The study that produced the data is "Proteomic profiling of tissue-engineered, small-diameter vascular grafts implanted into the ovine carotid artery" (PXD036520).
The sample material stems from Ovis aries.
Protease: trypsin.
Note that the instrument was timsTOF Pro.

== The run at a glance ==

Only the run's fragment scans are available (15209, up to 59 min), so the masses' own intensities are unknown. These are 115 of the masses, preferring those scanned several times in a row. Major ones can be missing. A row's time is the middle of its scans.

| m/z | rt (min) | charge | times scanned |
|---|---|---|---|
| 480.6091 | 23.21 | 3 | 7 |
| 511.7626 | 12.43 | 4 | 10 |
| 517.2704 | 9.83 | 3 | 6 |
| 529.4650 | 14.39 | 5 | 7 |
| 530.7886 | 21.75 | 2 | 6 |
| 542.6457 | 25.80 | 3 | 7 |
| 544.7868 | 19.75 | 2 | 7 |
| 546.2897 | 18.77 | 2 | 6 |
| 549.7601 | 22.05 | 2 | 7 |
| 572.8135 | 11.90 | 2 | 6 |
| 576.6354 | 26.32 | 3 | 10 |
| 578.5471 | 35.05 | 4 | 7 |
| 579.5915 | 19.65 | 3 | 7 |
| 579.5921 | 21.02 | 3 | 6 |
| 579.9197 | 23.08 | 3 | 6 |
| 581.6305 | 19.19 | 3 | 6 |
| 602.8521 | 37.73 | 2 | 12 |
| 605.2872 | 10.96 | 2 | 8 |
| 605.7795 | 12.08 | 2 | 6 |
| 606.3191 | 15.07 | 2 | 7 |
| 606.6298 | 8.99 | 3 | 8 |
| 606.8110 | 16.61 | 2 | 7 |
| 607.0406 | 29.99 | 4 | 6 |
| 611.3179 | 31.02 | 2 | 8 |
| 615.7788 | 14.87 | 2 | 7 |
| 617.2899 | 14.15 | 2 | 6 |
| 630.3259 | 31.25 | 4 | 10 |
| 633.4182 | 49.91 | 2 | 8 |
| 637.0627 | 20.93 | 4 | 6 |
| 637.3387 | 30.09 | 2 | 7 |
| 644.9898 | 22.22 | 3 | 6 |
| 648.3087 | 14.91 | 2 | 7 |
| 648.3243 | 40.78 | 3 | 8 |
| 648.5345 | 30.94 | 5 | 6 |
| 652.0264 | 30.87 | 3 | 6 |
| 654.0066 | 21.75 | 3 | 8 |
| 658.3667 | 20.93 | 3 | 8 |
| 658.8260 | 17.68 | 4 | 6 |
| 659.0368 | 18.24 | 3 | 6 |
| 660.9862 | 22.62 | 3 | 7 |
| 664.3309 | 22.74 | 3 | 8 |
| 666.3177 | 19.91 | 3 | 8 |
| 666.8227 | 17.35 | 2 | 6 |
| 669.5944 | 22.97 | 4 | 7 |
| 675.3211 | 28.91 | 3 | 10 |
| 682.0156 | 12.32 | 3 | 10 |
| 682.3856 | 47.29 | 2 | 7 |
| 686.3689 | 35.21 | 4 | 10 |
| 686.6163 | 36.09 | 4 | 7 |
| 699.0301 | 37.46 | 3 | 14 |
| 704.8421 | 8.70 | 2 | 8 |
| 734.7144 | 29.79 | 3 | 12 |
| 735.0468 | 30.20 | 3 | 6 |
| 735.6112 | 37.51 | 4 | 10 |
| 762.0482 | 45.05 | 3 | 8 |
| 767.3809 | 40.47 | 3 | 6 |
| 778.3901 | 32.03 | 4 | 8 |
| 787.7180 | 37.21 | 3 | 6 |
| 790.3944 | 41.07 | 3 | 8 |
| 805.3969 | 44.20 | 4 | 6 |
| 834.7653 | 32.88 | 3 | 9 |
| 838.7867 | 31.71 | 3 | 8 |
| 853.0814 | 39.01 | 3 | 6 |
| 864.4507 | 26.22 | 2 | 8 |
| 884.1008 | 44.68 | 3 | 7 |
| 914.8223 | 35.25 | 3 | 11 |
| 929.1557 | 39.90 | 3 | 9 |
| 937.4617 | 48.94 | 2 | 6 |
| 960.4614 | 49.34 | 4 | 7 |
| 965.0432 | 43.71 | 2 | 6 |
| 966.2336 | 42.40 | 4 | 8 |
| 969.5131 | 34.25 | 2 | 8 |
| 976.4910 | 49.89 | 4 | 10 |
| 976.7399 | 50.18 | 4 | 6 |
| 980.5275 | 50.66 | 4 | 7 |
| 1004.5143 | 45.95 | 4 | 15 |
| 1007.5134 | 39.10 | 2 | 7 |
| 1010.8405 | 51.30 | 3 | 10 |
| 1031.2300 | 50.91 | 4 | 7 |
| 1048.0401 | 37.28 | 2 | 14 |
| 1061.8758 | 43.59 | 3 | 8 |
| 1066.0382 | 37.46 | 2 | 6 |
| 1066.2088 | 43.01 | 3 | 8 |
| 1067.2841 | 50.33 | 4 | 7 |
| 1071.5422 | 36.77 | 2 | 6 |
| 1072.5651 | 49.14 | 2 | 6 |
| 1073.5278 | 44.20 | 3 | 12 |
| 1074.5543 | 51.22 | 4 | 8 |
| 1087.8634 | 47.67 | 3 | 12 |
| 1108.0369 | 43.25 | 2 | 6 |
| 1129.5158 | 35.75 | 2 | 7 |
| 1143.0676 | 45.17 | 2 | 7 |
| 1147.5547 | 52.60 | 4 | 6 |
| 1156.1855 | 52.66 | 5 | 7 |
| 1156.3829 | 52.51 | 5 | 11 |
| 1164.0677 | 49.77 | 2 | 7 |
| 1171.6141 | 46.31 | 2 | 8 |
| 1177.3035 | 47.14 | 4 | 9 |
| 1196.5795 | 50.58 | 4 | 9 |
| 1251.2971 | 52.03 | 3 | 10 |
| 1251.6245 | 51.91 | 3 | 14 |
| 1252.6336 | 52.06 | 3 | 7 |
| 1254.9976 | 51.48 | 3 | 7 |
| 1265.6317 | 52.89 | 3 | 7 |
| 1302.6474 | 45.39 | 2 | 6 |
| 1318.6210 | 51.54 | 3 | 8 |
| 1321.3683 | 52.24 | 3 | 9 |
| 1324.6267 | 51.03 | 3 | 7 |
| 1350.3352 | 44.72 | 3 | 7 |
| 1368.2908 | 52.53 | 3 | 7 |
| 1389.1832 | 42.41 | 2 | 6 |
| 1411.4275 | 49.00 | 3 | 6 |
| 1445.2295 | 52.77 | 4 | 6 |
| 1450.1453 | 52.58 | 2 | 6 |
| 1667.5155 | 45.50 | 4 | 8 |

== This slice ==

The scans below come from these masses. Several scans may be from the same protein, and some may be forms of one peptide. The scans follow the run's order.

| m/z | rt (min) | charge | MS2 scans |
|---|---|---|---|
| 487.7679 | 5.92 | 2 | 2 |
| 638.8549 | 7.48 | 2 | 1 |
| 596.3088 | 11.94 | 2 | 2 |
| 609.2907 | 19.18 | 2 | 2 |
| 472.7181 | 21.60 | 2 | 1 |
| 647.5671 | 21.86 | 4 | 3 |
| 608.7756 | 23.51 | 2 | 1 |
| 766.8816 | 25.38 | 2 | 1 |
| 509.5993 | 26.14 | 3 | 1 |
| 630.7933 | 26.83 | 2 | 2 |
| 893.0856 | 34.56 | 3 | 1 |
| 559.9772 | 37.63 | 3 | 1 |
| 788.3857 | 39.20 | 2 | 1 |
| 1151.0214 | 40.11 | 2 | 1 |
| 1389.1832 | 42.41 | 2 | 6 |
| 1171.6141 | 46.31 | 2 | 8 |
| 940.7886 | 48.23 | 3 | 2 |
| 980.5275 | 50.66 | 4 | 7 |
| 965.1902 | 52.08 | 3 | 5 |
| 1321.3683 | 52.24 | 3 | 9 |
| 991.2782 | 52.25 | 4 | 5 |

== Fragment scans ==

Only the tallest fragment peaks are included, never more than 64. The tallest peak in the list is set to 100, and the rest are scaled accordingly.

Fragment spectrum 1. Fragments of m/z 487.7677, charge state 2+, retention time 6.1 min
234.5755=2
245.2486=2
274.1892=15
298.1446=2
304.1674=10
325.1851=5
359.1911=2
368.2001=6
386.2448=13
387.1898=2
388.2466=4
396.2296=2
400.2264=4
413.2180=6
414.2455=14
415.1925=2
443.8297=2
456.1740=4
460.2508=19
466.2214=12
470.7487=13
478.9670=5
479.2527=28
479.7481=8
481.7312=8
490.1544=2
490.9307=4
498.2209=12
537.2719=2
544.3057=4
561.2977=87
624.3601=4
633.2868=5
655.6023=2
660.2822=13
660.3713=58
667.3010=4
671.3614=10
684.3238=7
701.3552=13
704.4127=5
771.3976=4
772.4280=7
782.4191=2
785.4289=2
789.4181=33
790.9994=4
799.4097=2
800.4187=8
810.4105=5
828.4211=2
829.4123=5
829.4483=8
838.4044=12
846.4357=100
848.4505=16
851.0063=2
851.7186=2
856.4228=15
Suggested sequence: KGEVTGEVR (high)
Source protein: Calponin-homology (CH) domain-containing protein (JEQ12_020190, A0A6P7DLX7)
Fragment annotation:
- y2, 274.1892
- y4, 460.2508
- y5, 561.2977
- y6, 660.3713
- y7, 789.4181
- y8, 846.4357
- b7, 701.3552
- b8, 800.4187
- y7-H2O, 771.3976
- y8-H2O, 828.4211
- y8-NH3, 829.4123
- b3-NH3, 298.1446
- b4-H2O, 396.2296
- b7-NH3, 684.3238
- b8-H2O, 782.4191
- a8, 772.4280
- p-NH3^2, 479.2527
- int(GEVT), 387.1898

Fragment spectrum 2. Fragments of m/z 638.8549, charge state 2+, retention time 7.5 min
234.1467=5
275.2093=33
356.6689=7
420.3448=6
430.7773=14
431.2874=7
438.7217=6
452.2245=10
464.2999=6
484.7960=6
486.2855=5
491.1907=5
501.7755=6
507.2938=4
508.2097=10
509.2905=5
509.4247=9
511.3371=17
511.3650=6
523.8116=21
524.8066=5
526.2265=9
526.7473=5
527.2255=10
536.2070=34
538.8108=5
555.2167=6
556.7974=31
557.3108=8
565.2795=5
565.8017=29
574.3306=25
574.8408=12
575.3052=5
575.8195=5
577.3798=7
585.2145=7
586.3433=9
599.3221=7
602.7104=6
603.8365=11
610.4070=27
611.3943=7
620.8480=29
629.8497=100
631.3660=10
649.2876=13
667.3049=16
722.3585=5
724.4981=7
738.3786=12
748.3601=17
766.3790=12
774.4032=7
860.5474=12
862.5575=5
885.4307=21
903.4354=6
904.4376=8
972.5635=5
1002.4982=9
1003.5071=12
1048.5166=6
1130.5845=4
Suggested sequence: ETGEHLVHVKK (high)
Source protein: Calponin-homology (CH) domain-containing protein (JEQ12_020190, A0A6P7DLX7)
Fragment annotation:
- y2, 275.2093
- y4, 511.3371
- y5, 610.4070
- y7, 860.5474
- y7^2, 430.7773
- y9^2, 523.8116
- y10^2, 574.3306
- b6, 667.3049
- b7, 766.3790
- b8, 903.4354
- b8^2, 452.2245
- b9, 1002.4982
- b10, 1130.5845
- b10^2, 565.8017
- y8-NH3, 972.5635
- y8-H2O^2, 486.2855
- b5-H2O, 536.2070
- b6-H2O, 649.2876
- b7-H2O, 748.3601
- b8-H2O, 885.4307
- b10-H2O^2, 556.7974
- a7, 738.3786
- p-H2O^2, 629.8497
- int(VHVK), 464.2999

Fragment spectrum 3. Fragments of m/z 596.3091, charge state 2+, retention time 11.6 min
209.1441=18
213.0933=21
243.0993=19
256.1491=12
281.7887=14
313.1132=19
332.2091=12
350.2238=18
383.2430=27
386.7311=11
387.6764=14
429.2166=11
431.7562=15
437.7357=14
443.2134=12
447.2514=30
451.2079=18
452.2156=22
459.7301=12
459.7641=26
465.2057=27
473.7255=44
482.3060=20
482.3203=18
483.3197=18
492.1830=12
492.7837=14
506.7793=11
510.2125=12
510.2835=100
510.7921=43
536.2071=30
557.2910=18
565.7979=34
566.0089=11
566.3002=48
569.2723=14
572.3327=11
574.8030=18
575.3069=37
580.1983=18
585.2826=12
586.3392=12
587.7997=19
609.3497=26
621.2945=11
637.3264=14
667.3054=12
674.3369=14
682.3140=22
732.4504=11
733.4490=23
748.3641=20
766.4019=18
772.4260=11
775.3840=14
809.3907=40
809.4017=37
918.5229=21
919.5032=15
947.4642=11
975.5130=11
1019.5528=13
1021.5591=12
Suggested sequence: (carb)-ETGEHLVHVK (medium)
Source protein: Calponin-homology (CH) domain-containing protein (JEQ12_020190, A0A6P7DLX7), if the peptide is right
Fragment annotation:
- y3, 383.2430
- y4, 482.3060
- y6, 732.4504
- y8, 918.5229
- y8^2, 459.7641
- y9, 1019.5528
- y9^2, 510.2835
- b7, 809.3907
- b8^2, 473.7255
- b3-H2O, 313.1132
- p-NH3^2, 587.7997
- int(HLV), 350.2238

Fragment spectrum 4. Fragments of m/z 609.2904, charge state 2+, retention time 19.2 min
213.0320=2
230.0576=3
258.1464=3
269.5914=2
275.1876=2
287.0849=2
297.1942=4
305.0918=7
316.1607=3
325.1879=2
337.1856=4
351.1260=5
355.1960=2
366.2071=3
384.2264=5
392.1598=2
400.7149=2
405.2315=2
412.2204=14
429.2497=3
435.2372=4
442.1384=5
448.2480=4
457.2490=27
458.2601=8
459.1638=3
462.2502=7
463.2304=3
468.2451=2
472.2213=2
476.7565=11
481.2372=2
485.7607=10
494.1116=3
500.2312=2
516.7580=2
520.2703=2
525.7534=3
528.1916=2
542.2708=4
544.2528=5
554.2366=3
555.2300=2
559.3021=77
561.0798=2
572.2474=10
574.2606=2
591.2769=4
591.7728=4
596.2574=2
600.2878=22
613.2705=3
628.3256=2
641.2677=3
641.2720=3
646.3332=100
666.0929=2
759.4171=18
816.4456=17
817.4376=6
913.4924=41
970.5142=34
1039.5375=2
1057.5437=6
Suggested sequence: C(cam)SGPGLSPGMVR (high)
Source protein: Calponin-homology (CH) domain-containing protein (JEQ12_020190, A0A6P7DLX7)
Fragment annotation:
- y3, 405.2315
- y4, 462.2502
- y5, 559.3021
- y6, 646.3332
- y7, 759.4171
- y8, 816.4456
- y9, 913.4924
- y9^2, 457.2490
- y10, 970.5142
- y10^2, 485.7607
- y11, 1057.5437
- b3, 305.0918
- b5, 459.1638
- b6, 572.2474
- y5-NH3, 542.2708
- y6-H2O, 628.3256
- y9-H2O^2, 448.2480
- y10-H2O^2, 476.7565
- y11-H2O, 1039.5375
- y11-H2O^2, 520.2703
- b2-H2O, 230.0576
- b3-H2O, 287.0849
- b6-H2O, 554.2366
- b7-H2O, 641.2720
- a6, 544.2528
- p-H2O^2, 600.2878
- int(GLS), 258.1464
- int(GPGL), 325.1879
- int(PGLS), 355.1960

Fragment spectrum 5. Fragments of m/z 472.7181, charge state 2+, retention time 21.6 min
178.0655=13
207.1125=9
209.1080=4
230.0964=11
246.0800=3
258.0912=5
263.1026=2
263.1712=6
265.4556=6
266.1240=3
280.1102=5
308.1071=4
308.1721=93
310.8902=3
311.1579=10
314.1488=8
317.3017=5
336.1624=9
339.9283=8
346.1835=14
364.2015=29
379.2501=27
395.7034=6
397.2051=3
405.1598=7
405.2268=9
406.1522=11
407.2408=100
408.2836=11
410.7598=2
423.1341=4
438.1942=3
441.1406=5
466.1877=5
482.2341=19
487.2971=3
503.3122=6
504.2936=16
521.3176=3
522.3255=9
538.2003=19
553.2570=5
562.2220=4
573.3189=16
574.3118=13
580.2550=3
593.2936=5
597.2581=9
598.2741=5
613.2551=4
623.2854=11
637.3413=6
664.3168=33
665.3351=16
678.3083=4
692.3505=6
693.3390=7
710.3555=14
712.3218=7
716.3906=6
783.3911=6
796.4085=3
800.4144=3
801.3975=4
Suggested sequence: AHVVPC(cam)FD (fairly high)
Source protein: Calponin-homology (CH) domain-containing protein (JEQ12_020190, A0A6P7DLX7)
Fragment annotation:
- y3, 441.1406
- y4, 538.2003
- b3, 308.1721
- b4, 407.2408
- b5, 504.2936
- b6, 664.3168
- y2-H2O, 263.1026
- y3-H2O, 423.1341
- int(PC(cam)F), 405.1598

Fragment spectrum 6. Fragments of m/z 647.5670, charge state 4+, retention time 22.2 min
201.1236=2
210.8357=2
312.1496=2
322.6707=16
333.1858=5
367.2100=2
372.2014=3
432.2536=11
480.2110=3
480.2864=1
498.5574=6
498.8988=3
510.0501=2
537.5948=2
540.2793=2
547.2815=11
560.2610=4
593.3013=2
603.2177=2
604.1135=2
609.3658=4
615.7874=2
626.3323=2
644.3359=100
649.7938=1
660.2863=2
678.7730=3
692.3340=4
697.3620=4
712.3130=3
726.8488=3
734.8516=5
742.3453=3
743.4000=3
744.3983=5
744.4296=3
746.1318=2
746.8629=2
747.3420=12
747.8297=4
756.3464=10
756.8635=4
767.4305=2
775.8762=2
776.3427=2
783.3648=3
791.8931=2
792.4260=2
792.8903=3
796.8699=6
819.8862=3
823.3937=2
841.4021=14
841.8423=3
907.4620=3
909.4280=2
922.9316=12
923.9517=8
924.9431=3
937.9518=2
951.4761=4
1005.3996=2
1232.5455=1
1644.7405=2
Suggested sequence: KTHIQDNHDGTYTVAYVPDVTGR (fairly high)
Source protein: Calponin-homology (CH) domain-containing protein (JEQ12_020190, A0A6P7DLX7)
Fragment annotation:
- y3, 333.1858
- y4, 432.2536
- y5, 547.2815
- y6, 644.3359
- y6^2, 322.6707
- y7, 743.4000
- y7^2, 372.2014
- b3, 367.2100
- b4, 480.2864
- b13^2, 756.3464
- b14^3, 537.5948
- b15^2, 841.4021
- b16^2, 922.9316
- y6-H2O, 626.3323
- y17-H2O^2, 923.9517
- b11-NH3^2, 615.7874
- b13-H2O^2, 747.3420
- b13-NH3^2, 747.8297
- b14-H2O^2, 796.8699
- int(TV), 201.1236

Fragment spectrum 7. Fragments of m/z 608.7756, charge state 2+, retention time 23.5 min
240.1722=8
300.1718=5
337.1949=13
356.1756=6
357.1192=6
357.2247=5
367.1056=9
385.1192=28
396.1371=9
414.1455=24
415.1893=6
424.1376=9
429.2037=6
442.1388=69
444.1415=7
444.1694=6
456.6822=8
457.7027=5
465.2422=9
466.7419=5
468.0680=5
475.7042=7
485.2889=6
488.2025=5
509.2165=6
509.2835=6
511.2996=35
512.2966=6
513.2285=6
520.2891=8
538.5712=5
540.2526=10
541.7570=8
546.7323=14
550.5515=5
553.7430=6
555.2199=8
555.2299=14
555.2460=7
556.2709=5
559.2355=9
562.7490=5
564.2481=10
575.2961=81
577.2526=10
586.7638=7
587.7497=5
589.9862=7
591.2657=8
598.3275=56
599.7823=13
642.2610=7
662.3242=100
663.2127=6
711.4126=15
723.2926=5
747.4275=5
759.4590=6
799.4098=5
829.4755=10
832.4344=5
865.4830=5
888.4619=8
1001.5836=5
Suggested sequence: C(pyrocam)SGPGLSP(ox)GMVR (very low) / C(pyrocam)SGPGLSPGM(ox)VR (very low)
Source protein: Calponin-homology (CH) domain-containing protein (JEQ12_020190, A0A6P7DLX7), if the peptide is right
Fragment annotation, taking the likeliest candidate:
- y5, 575.2961
- y6, 662.3242
- y8, 832.4344
- y9^2, 465.2422
- b4, 385.1192
- b5, 442.1388
- b6, 555.2199
- b7, 642.2610
- b4-H2O, 367.1056
- a4, 357.1192
- a5, 414.1455
- p-H2O^2, 599.7823

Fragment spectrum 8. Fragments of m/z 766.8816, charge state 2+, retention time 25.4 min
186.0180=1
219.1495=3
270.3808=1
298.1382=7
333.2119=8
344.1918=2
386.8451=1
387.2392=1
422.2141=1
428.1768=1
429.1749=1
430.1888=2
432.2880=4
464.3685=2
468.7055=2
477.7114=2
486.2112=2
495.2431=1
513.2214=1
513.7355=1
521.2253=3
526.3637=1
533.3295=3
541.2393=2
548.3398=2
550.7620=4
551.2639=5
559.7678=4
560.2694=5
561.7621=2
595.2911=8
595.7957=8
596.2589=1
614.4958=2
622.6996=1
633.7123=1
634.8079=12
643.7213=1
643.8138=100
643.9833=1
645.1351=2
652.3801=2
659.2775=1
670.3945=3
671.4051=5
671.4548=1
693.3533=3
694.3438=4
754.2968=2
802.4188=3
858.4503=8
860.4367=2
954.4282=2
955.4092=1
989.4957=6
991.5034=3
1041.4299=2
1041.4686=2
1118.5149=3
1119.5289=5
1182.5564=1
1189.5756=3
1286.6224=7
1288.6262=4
Suggested sequence: FVPAEMGMHTVSVK (high)
Source protein: Calponin-homology (CH) domain-containing protein (JEQ12_020190, A0A6P7DLX7)
Fragment annotation:
- y3, 333.2119
- y4, 432.2880
- y5, 533.3295
- y6, 670.3945
- y8, 858.4503
- y9, 989.4957
- y9^2, 495.2431
- y10, 1118.5149
- y10^2, 559.7678
- y11, 1189.5756
- y11^2, 595.2911
- y12, 1286.6224
- y12^2, 643.8138
- y13^2, 693.3533
- b3, 344.1918
- y6-H2O, 652.3801
- y10-H2O^2, 550.7620
- y10-NH3^2, 551.2639
- y12-H2O^2, 634.8079
- b11-H2O, 1182.5564
- a2, 219.1495
- int(PAE), 298.1382
- y11^2 iso1, 595.7957

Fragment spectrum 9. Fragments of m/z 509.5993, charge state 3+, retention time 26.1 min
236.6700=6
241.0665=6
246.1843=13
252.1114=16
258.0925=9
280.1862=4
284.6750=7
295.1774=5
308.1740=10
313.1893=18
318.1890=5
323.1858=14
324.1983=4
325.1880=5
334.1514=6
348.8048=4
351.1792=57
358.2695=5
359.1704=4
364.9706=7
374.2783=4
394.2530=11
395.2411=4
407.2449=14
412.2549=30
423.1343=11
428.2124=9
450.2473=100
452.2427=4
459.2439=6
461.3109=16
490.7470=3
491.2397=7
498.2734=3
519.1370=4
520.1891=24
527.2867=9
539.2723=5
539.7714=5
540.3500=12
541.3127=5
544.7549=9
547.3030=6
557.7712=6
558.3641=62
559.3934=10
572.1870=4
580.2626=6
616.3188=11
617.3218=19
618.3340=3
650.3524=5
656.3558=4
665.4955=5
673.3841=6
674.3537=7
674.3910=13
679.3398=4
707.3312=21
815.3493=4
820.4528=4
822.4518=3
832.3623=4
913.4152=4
Suggested sequence: (carb)-AHVVPC(cam)FDPSKVK (fairly high)
Source protein: Calponin-homology (CH) domain-containing protein (JEQ12_020190, A0A6P7DLX7)
Fragment annotation:
- y2, 246.1843
- y3, 374.2783
- y4, 461.3109
- y5, 558.3641
- y6, 673.3841
- y7, 820.4528
- y8^2, 490.7470
- y9^2, 539.2723
- b2, 252.1114
- b3, 351.1792
- b4, 450.2473
- b5, 547.3030
- b6, 707.3312
- y5-H2O, 540.3500
- y6-NH3, 656.3558
- a3, 323.1858
- a6, 679.3398
- int(PC(cam)), 258.0925
- int(PSK-H2O), 295.1774
- int(PSK), 313.1893
- int(PSKV), 412.2549
- int(C(cam)FD), 423.1343
- int(PC(cam)FD), 520.1891
- y9^2 iso1, 539.7714

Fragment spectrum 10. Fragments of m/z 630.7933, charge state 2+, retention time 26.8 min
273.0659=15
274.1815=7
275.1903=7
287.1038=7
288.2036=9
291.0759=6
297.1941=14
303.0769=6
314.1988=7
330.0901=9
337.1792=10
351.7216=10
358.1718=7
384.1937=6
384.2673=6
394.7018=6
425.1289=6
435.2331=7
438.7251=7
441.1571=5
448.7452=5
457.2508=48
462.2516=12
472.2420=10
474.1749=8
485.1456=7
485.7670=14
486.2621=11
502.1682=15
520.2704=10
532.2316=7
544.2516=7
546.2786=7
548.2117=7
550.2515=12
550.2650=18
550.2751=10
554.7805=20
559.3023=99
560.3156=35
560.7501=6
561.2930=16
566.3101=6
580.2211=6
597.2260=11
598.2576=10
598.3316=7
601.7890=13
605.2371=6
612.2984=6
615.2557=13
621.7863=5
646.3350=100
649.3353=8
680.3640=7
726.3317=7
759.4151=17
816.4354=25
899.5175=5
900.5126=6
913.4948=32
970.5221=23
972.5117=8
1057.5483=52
Relative to scan 4, the neutral mass is about 43.01 Da heavier. Recurring here: that scan's y5, y6, y7, y8, y9, y9^2, y10 and y11. Moved by the same mass: scan 4's b5 to 502.1682, b6 to 615.2557.
Suggested sequence: (carb)-C(cam)SGPGLSPGMVR (fairly high)
Source protein: Calponin-homology (CH) domain-containing protein (JEQ12_020190, A0A6P7DLX7)
Fragment annotation:
- y4, 462.2516
- y5, 559.3023
- y6, 646.3350
- y7, 759.4151
- y8, 816.4354
- y9, 913.4948
- y9^2, 457.2508
- y10, 970.5221
- y11, 1057.5483
- b2, 291.0759
- b5, 502.1682
- b6, 615.2557
- y11-H2O^2, 520.2704
- b2-H2O, 273.0659
- b3-H2O, 330.0901
- a5, 474.1749
- p-H2O^2, 621.7863

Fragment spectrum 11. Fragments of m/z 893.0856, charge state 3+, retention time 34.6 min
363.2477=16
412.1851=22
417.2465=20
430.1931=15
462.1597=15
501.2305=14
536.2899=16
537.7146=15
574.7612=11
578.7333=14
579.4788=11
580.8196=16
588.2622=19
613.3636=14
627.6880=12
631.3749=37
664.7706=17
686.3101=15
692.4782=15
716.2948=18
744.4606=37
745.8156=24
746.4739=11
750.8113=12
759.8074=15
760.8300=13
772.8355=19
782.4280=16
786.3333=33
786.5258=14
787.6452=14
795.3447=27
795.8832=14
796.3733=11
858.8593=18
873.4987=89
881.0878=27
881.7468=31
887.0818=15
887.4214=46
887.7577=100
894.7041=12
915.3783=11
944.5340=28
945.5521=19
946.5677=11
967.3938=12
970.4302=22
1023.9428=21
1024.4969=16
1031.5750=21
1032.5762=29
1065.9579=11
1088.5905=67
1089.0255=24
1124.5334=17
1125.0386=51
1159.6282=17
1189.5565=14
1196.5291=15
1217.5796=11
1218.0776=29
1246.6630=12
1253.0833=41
Suggested sequence: ATAGEAGQFHVDC(cam)SSAGSAELTIEIR (high)
Source protein: Calponin-homology (CH) domain-containing protein (JEQ12_020190, A0A6P7DLX7)
Fragment annotation:
- y3, 417.2465
- y5, 631.3749
- y6, 744.4606
- y7, 873.4987
- y8, 944.5340
- y9, 1031.5750
- y10, 1088.5905
- y11, 1159.6282
- y12, 1246.6630
- y20^2, 1089.0255
- y21^2, 1124.5334
- y23^2, 1217.5796
- y24^2, 1253.0833
- b5, 430.1931
- b6, 501.2305
- b8, 686.3101
- b10, 970.4302
- b14^2, 716.2948
- b15^2, 759.8074
- b16^2, 795.3447
- b20^2, 967.3938
- b21^2, 1023.9428
- y5-H2O, 613.3636
- y10-NH3^2, 536.2899
- y15-H2O^2, 795.8832
- y15-NH3^2, 796.3733
- b5-H2O, 412.1851
- b15-H2O^2, 750.8113
- b16-H2O^2, 786.3333
- b18-NH3^2, 858.8593
- b22-NH3^2, 1065.9579
- p-H2O^3, 887.0818
- p-NH3^3, 887.4214
- p-NH3^3 iso1, 887.7577
- y23^2 iso1, 1218.0776

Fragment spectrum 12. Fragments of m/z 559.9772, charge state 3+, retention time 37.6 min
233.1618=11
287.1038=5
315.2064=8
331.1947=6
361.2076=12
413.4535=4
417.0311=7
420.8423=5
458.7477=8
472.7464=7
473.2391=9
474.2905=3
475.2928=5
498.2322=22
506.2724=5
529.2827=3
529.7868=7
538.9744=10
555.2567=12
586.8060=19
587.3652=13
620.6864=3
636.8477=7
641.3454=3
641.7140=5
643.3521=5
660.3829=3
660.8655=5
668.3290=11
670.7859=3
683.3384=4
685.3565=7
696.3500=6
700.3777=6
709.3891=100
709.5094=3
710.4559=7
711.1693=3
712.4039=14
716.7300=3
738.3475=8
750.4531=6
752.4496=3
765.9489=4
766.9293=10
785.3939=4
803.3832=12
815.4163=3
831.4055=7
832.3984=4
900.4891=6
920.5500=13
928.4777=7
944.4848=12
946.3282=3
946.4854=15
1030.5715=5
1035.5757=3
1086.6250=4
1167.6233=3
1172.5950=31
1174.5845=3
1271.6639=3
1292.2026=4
Suggested sequence: FIPREN(deam)GIYLIDVK (high)
Source protein: Calponin-homology (CH) domain-containing protein (JEQ12_020190, A0A6P7DLX7)
Fragment annotation:
- y3, 361.2076
- y4, 474.2905
- y5, 587.3652
- y6, 750.4531
- y8, 920.5500
- y9, 1035.5757
- y11^2, 660.8655
- y12^2, 709.3891
- b5, 643.3521
- b7, 815.4163
- b8, 928.4777
- y12-H2O^2, 700.3777
- a2, 233.1618
- a8, 900.4891
- int(PREN(deam)), 498.2322
- int(PREN(deam)G), 555.2567

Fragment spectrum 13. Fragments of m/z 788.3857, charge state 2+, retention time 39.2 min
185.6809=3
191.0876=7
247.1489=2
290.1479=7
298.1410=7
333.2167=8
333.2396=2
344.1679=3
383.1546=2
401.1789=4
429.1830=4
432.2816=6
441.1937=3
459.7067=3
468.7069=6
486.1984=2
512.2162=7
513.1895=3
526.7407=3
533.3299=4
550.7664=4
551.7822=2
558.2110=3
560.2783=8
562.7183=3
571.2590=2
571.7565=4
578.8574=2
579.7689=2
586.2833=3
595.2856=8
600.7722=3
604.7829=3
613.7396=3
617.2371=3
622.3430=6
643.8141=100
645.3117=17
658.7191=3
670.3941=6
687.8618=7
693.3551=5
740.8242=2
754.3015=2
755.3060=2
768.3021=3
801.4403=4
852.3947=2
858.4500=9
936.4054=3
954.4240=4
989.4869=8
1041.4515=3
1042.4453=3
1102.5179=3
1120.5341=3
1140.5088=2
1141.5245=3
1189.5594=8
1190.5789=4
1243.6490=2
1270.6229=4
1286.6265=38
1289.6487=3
Against scan 8, the neutral mass is about 43.01 Da heavier. The peaks in common include that scan's y6, y8, y9, y11, y11^2, y12, y12^2 and y13^2.
Suggested sequence: (carb)-FVPAEMGMHTVSVK (fairly high)
Source protein: Calponin-homology (CH) domain-containing protein (JEQ12_020190, A0A6P7DLX7)
Fragment annotation:
- y3, 333.2167
- y4, 432.2816
- y5, 533.3299
- y6, 670.3941
- y7, 801.4403
- y8, 858.4500
- y9, 989.4869
- y11, 1189.5594
- y11^2, 595.2856
- y12, 1286.6265
- y12^2, 643.8141
- y13^2, 693.3551
- b2, 290.1479
- y10-H2O^2, 550.7664
- y11-H2O^2, 586.2833
- int(PAE), 298.1410
- int(PAEM), 429.1830
- int(PAEMG), 486.1984

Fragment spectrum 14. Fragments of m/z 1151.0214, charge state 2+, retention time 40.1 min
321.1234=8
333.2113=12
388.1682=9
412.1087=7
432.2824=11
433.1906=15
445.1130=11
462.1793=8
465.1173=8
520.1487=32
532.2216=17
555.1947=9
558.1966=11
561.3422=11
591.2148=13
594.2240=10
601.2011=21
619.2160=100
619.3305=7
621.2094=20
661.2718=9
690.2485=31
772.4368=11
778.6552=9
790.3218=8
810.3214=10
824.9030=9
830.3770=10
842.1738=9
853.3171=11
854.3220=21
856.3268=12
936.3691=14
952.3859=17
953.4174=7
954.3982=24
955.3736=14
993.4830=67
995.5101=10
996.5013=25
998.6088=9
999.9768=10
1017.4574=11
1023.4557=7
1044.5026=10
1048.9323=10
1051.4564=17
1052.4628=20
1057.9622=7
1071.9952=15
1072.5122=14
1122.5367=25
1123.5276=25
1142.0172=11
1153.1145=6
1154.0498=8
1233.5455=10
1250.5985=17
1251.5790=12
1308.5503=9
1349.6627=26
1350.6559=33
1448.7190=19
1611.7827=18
Suggested sequence: (carb)-DGSC(cam)GVAYVVQEPGDYEVSVK (fairly high)
Source protein: Calponin-homology (CH) domain-containing protein (JEQ12_020190, A0A6P7DLX7)
Fragment annotation:
- y3, 333.2113
- y4, 432.2824
- y9, 993.4830
- y10, 1122.5367
- y11, 1250.5985
- y12, 1349.6627
- y13, 1448.7190
- y14, 1611.7827
- y18^2, 999.9768
- y20^2, 1071.9952
- b5, 520.1487
- b6, 619.2160
- b7, 690.2485
- b8, 853.3171
- b9, 952.3859
- b10, 1051.4564
- b12, 1308.5503
- y11-NH3, 1233.5455
- b4-H2O, 445.1130
- b6-H2O, 601.2011
- a10, 1023.4557
- p-H2O^2, 1142.0172
- int(C(cam)GVA), 388.1682
- b10 iso1, 1052.4628
- y12 iso1, 1350.6559

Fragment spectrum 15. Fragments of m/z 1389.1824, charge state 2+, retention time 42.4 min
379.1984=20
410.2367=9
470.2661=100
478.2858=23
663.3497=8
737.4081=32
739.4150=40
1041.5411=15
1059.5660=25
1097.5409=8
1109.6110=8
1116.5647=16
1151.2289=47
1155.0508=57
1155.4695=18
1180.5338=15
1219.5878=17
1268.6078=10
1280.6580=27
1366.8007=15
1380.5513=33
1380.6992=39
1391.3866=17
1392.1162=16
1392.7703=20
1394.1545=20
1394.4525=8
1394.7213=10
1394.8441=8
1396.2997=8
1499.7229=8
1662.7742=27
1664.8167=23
Suggested sequence: LQVEPAVDTSGIQC(cam)YGPGIEGQGVFR (fairly high)
Source protein: Calponin-homology (CH) domain-containing protein (JEQ12_020190, A0A6P7DLX7)
Fragment annotation:
- y4, 478.2858
- y6, 663.3497
- y10, 1059.5660
- y11, 1116.5647
- y24^2, 1268.6078
- b4, 470.2661
- b7, 737.4081
- b11, 1097.5409
- y10-H2O, 1041.5411
- y15-H2O, 1662.7742

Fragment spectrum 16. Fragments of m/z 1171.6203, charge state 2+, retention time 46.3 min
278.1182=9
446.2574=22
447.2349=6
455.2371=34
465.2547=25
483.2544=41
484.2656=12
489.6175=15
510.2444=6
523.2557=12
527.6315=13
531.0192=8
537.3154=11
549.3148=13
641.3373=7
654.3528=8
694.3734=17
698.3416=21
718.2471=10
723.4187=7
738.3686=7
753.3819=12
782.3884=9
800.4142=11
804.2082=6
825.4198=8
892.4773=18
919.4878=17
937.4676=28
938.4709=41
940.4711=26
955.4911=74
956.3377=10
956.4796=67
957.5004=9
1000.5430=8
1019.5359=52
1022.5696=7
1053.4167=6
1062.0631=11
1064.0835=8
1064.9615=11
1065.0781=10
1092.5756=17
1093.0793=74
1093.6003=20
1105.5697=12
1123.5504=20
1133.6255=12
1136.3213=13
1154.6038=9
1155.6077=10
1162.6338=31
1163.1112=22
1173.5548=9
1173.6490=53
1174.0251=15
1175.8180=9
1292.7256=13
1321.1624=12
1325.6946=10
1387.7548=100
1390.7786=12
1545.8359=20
Suggested sequence: ASGPGLNTTGVPASLPVEFTIDAK (fairly high)
Source protein: Calponin-homology (CH) domain-containing protein (JEQ12_020190, A0A6P7DLX7)
Fragment annotation:
- y4, 446.2574
- y6, 694.3734
- y9, 1019.5359
- y13, 1387.7548
- y21^2, 1064.0835
- y22^2, 1092.5756
- b6, 483.2544
- b8, 698.3416
- b11, 955.4911
- b11-H2O, 937.4676
- b13-H2O, 1105.5697
- p-NH3^2, 1163.1112

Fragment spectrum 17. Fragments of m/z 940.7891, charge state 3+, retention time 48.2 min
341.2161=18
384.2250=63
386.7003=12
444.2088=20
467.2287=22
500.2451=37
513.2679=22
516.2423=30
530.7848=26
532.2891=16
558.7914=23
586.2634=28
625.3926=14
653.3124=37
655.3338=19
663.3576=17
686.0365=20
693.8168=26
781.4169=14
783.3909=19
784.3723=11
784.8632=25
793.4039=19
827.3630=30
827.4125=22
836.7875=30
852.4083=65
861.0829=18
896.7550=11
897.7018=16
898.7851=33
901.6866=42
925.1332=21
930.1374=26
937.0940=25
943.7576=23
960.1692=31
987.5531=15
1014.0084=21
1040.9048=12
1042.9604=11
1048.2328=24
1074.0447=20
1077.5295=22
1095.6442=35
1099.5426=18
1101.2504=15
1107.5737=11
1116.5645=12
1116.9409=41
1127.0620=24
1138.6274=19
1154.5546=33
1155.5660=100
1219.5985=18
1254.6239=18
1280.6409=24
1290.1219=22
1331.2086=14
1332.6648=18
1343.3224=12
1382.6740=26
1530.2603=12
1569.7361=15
Suggested sequence: (carb)-LQVEPAVDTSGIQC(cam)YGPGIEGQGVFR (low)
Source protein: Calponin-homology (CH) domain-containing protein (JEQ12_020190, A0A6P7DLX7), if the peptide is right
Fragment annotation:
- y6, 663.3576
- y11^2, 558.7914
- y14^2, 784.3723
- y22^2, 1154.5546
- b3, 384.2250
- b4, 513.2679
- y11-NH3, 1099.5426

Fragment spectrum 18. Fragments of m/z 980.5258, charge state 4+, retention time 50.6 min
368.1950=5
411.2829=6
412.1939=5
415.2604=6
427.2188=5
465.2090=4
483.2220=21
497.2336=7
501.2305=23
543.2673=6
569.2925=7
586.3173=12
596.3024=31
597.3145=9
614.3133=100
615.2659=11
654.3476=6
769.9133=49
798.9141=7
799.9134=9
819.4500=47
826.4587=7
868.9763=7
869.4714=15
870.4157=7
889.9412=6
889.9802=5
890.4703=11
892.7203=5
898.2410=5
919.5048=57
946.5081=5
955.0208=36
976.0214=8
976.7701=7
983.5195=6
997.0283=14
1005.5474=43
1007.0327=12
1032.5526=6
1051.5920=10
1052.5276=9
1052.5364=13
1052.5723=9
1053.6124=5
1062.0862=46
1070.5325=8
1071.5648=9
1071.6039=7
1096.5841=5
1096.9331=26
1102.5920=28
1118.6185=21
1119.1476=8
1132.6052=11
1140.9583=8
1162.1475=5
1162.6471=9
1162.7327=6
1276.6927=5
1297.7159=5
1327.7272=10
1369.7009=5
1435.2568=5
Suggested sequence: VGSAADIPINISETDLSLLTATVVPPSGREEPC(cam)LLKR (fairly high)
Source protein: Calponin-homology (CH) domain-containing protein (JEQ12_020190, A0A6P7DLX7)
Fragment annotation:
- y13^2, 769.9133
- y14^2, 819.4500
- y15^2, 868.9763
- y16^2, 919.5048
- y17^2, 955.0208
- y18^2, 1005.5474
- y19^2, 1062.0862
- y20^2, 1118.6185
- y21^2, 1162.1475
- y28^3, 1032.5526
- y30^3, 1102.5920
- b6, 501.2305
- b7, 614.3133
- b11, 1051.5920
- y17-NH3^2, 946.5081
- y18-NH3^2, 997.0283
- b5-H2O, 368.1950
- b6-H2O, 483.2220
- b7-H2O, 596.3024
- a7, 586.3173
- p-H2O^4, 976.0214
- int(PINISE), 654.3476
- y21^2 iso1, 1162.6471

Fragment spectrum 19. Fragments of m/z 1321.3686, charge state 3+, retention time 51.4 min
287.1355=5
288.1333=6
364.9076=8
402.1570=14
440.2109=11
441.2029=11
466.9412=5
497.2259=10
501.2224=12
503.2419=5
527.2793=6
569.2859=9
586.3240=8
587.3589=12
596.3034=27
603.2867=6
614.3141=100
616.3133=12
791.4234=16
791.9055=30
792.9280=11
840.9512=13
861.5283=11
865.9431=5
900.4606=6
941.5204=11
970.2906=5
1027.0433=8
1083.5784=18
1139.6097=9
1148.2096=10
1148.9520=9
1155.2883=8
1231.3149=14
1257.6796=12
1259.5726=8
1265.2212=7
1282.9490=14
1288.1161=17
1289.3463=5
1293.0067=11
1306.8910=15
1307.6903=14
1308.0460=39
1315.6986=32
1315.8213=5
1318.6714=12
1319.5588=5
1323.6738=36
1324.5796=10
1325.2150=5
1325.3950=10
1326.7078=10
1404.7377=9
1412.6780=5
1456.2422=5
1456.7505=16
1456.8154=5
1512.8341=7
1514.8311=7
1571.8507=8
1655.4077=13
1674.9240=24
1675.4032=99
Suggested sequence: no peptide assigned

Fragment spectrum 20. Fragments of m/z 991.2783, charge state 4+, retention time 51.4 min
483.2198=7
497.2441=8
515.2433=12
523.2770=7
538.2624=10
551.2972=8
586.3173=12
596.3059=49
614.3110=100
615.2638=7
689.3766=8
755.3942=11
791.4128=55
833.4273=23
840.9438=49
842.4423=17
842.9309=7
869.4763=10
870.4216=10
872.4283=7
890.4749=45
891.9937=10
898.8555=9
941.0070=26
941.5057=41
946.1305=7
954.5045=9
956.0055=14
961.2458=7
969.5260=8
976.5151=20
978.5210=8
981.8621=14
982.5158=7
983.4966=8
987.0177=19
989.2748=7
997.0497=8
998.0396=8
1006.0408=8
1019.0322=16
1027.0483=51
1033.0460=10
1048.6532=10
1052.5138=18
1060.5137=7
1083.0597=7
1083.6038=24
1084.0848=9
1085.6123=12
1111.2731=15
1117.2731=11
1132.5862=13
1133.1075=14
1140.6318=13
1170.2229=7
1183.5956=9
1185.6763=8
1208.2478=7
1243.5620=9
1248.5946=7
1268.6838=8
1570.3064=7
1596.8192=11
Suggested sequence: VGSAADIPINISETDLSLLTATVVPPSGREEPC(cam)LLK(carb)R (very low)
Source protein: Calponin-homology (CH) domain-containing protein (JEQ12_020190, A0A6P7DLX7), if the peptide is right
Fragment annotation:
- y13^2, 791.4128
- y14^2, 840.9438
- y15^2, 890.4749
- y16^2, 941.0070
- y17^2, 976.5151
- y18^2, 1027.0483
- y19^2, 1083.6038
- b7, 614.3110
- b16, 1596.8192
- y7-NH3, 941.5057
- b6-H2O, 483.2198
- b7-H2O, 596.3059
- a7, 586.3173
- p-NH3^4, 987.0177

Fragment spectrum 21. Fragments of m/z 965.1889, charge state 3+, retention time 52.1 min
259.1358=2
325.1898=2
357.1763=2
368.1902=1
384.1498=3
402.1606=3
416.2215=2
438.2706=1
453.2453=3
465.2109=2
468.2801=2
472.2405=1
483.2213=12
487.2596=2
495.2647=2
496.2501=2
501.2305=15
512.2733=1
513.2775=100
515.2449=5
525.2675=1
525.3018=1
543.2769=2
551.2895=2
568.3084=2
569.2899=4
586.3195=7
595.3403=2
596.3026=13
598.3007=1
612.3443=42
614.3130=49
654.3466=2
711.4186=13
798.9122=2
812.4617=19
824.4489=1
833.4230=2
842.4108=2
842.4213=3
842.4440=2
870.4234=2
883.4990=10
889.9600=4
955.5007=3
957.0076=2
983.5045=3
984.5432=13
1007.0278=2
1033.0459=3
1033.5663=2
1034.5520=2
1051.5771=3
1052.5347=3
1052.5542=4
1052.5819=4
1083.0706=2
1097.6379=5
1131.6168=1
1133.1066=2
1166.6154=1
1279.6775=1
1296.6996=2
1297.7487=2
Relative to scan 18, the neutral mass is about 1025.53 Da lighter. Recurring here: scan 18's b6, b7 and b11.
Suggested sequence: VGSAADIPINISETDLSLLTATVVPPSGR (fairly high)
Source protein: Calponin-homology (CH) domain-containing protein (JEQ12_020190, A0A6P7DLX7)
Fragment annotation:
- y4, 416.2215
- y5, 513.2775
- y6, 612.3443
- y7, 711.4186
- y8, 812.4617
- y9, 883.4990
- y10, 984.5432
- y11, 1097.6379
- y13, 1297.7487
- b6, 501.2305
- b7, 614.3130
- b9, 824.4489
- b11, 1051.5771
- y5-H2O, 495.2647
- y5-NH3, 496.2501
- y22-H2O^2, 1131.6168
- b5-H2O, 368.1902
- b6-H2O, 483.2213
- b7-H2O, 596.3026
- b11-H2O, 1033.5663
- b11-NH3, 1034.5520
- a7, 586.3195
- int(IPIN), 438.2706
- int(PINIS), 525.3018
- int(PINISE), 654.3466

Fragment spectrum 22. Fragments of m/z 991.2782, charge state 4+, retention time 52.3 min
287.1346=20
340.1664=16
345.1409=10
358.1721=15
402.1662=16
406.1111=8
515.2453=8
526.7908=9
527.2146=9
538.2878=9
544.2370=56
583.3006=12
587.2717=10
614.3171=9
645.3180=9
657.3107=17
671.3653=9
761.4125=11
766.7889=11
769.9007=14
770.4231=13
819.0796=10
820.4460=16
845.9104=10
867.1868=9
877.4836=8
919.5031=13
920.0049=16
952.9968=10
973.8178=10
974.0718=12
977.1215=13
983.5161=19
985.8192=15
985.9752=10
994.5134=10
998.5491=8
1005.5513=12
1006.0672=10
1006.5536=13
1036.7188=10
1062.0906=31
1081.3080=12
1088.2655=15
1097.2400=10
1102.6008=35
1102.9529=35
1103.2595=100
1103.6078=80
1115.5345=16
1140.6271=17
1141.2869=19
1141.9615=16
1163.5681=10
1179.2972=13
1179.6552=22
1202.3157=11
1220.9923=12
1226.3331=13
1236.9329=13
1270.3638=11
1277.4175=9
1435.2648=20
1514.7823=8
Suggested sequence: (carb)-VGSAADIPINISETDLSLLTATVVPPSGREEPC(cam)LLKR (very low)
Source protein: Calponin-homology (CH) domain-containing protein (JEQ12_020190, A0A6P7DLX7), if the peptide is right
Fragment annotation:
- y13^2, 769.9007
- y16^2, 919.5031
- y18^2, 1005.5513
- y19^2, 1062.0906
- y30^3, 1102.6008
- y33^3, 1202.3157
- b3, 287.1346
- b4, 358.1721
- b6, 544.2370
- b7, 657.3107
- b4-H2O, 340.1664
- int(SAAD), 345.1409
- y16^2 iso1, 920.0049

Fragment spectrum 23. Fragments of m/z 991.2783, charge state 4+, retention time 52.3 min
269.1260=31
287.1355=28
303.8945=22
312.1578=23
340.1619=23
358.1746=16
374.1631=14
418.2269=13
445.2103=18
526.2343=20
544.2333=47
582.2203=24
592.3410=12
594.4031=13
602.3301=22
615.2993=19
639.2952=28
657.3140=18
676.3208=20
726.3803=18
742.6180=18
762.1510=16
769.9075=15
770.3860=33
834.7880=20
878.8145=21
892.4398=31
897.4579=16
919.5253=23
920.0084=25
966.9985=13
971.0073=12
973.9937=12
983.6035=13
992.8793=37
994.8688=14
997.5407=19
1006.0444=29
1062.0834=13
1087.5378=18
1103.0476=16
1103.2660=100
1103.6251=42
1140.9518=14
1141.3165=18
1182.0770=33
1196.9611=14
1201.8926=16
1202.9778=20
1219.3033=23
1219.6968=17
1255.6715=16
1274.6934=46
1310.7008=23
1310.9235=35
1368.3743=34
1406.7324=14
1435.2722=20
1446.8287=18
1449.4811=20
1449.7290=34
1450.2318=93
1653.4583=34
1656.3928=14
Suggested sequence: (carb)-VGSAADIPINISETDLSLLTATVVPPSGREEPC(cam)LLKR (low)
Source protein: Calponin-homology (CH) domain-containing protein (JEQ12_020190, A0A6P7DLX7), if the peptide is right
Fragment annotation:
- y13^2, 769.9075
- y19^2, 1062.0834
- b3, 287.1355
- b4, 358.1746
- b6, 544.2333
- b7, 657.3140
- b3-H2O, 269.1260
- b4-H2O, 340.1619
- b6-H2O, 526.2343

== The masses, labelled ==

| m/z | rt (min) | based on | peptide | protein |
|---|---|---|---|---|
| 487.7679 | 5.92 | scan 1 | KGEVTGEVR | Calponin-homology (CH) domain-containing protein (A0A6P7DLX7) |
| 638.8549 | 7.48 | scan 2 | ETGEHLVHVKK | Calponin-homology (CH) domain-containing protein (A0A6P7DLX7) |
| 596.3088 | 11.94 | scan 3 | (carb)-ETGEHLVHVK (uncertain) | Calponin-homology (CH) domain-containing protein (A0A6P7DLX7), if the peptide is right |
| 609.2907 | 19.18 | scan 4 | C(cam)SGPGLSPGMVR | Calponin-homology (CH) domain-containing protein (A0A6P7DLX7) |
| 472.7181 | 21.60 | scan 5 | AHVVPC(cam)FD | Calponin-homology (CH) domain-containing protein (A0A6P7DLX7) |
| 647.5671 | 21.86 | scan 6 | KTHIQDNHDGTYTVAYVPDVTGR | Calponin-homology (CH) domain-containing protein (A0A6P7DLX7) |
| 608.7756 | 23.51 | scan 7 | C(pyrocam)SGPGLSP(ox)GMVR (only a guess) | Calponin-homology (CH) domain-containing protein (A0A6P7DLX7), if the peptide is right |
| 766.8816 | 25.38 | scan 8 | FVPAEMGMHTVSVK | Calponin-homology (CH) domain-containing protein (A0A6P7DLX7) |
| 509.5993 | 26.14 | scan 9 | (carb)-AHVVPC(cam)FDPSKVK | Calponin-homology (CH) domain-containing protein (A0A6P7DLX7) |
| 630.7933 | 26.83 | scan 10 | (carb)-C(cam)SGPGLSPGMVR | Calponin-homology (CH) domain-containing protein (A0A6P7DLX7) |
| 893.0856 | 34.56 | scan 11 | ATAGEAGQFHVDC(cam)SSAGSAELTIEIR | Calponin-homology (CH) domain-containing protein (A0A6P7DLX7) |
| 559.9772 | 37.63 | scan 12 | FIPREN(deam)GIYLIDVK | Calponin-homology (CH) domain-containing protein (A0A6P7DLX7) |
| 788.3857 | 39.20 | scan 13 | (carb)-FVPAEMGMHTVSVK | Calponin-homology (CH) domain-containing protein (A0A6P7DLX7) |
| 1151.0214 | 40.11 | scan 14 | (carb)-DGSC(cam)GVAYVVQEPGDYEVSVK | Calponin-homology (CH) domain-containing protein (A0A6P7DLX7) |
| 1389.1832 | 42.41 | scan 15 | LQVEPAVDTSGIQC(cam)YGPGIEGQGVFR | Calponin-homology (CH) domain-containing protein (A0A6P7DLX7) |
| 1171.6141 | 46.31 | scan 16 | ASGPGLNTTGVPASLPVEFTIDAK | Calponin-homology (CH) domain-containing protein (A0A6P7DLX7) |
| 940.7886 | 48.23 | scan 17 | (carb)-LQVEPAVDTSGIQC(cam)YGPGIEGQGVFR (only a guess) | Calponin-homology (CH) domain-containing protein (A0A6P7DLX7), if the peptide is right |
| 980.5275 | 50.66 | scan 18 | VGSAADIPINISETDLSLLTATVVPPSGREEPC(cam)LLKR | Calponin-homology (CH) domain-containing protein (A0A6P7DLX7) |
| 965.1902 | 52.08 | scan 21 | VGSAADIPINISETDLSLLTATVVPPSGR | Calponin-homology (CH) domain-containing protein (A0A6P7DLX7) |
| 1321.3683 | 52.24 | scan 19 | unknown | - |
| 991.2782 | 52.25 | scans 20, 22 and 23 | (carb)-VGSAADIPINISETDLSLLTATVVPPSGREEPC(cam)LLKR (only a guess) | Calponin-homology (CH) domain-containing protein (A0A6P7DLX7), if the peptide is right |

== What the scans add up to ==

- Scans 1, 2, 4, 5, 6, 8, 9, 10, 11, 12, 13, 14, 15, 16, 18 and 21: 14 peptides of Calponin-homology (CH) domain-containing protein (JEQ12_020190, A0A6P7DLX7). These scans cover residues 1152-1164, 1173-1198, 1247-1272, 1453-1464, 1550-1573, 1593-1615, 1793-1801, 1957-1993, 2007-2017, 2194-2207, 2282-2302 and 2384-2397 of its 2639 residues. Scans 3, 7, 17, 20, 22 and 23 may belong here too.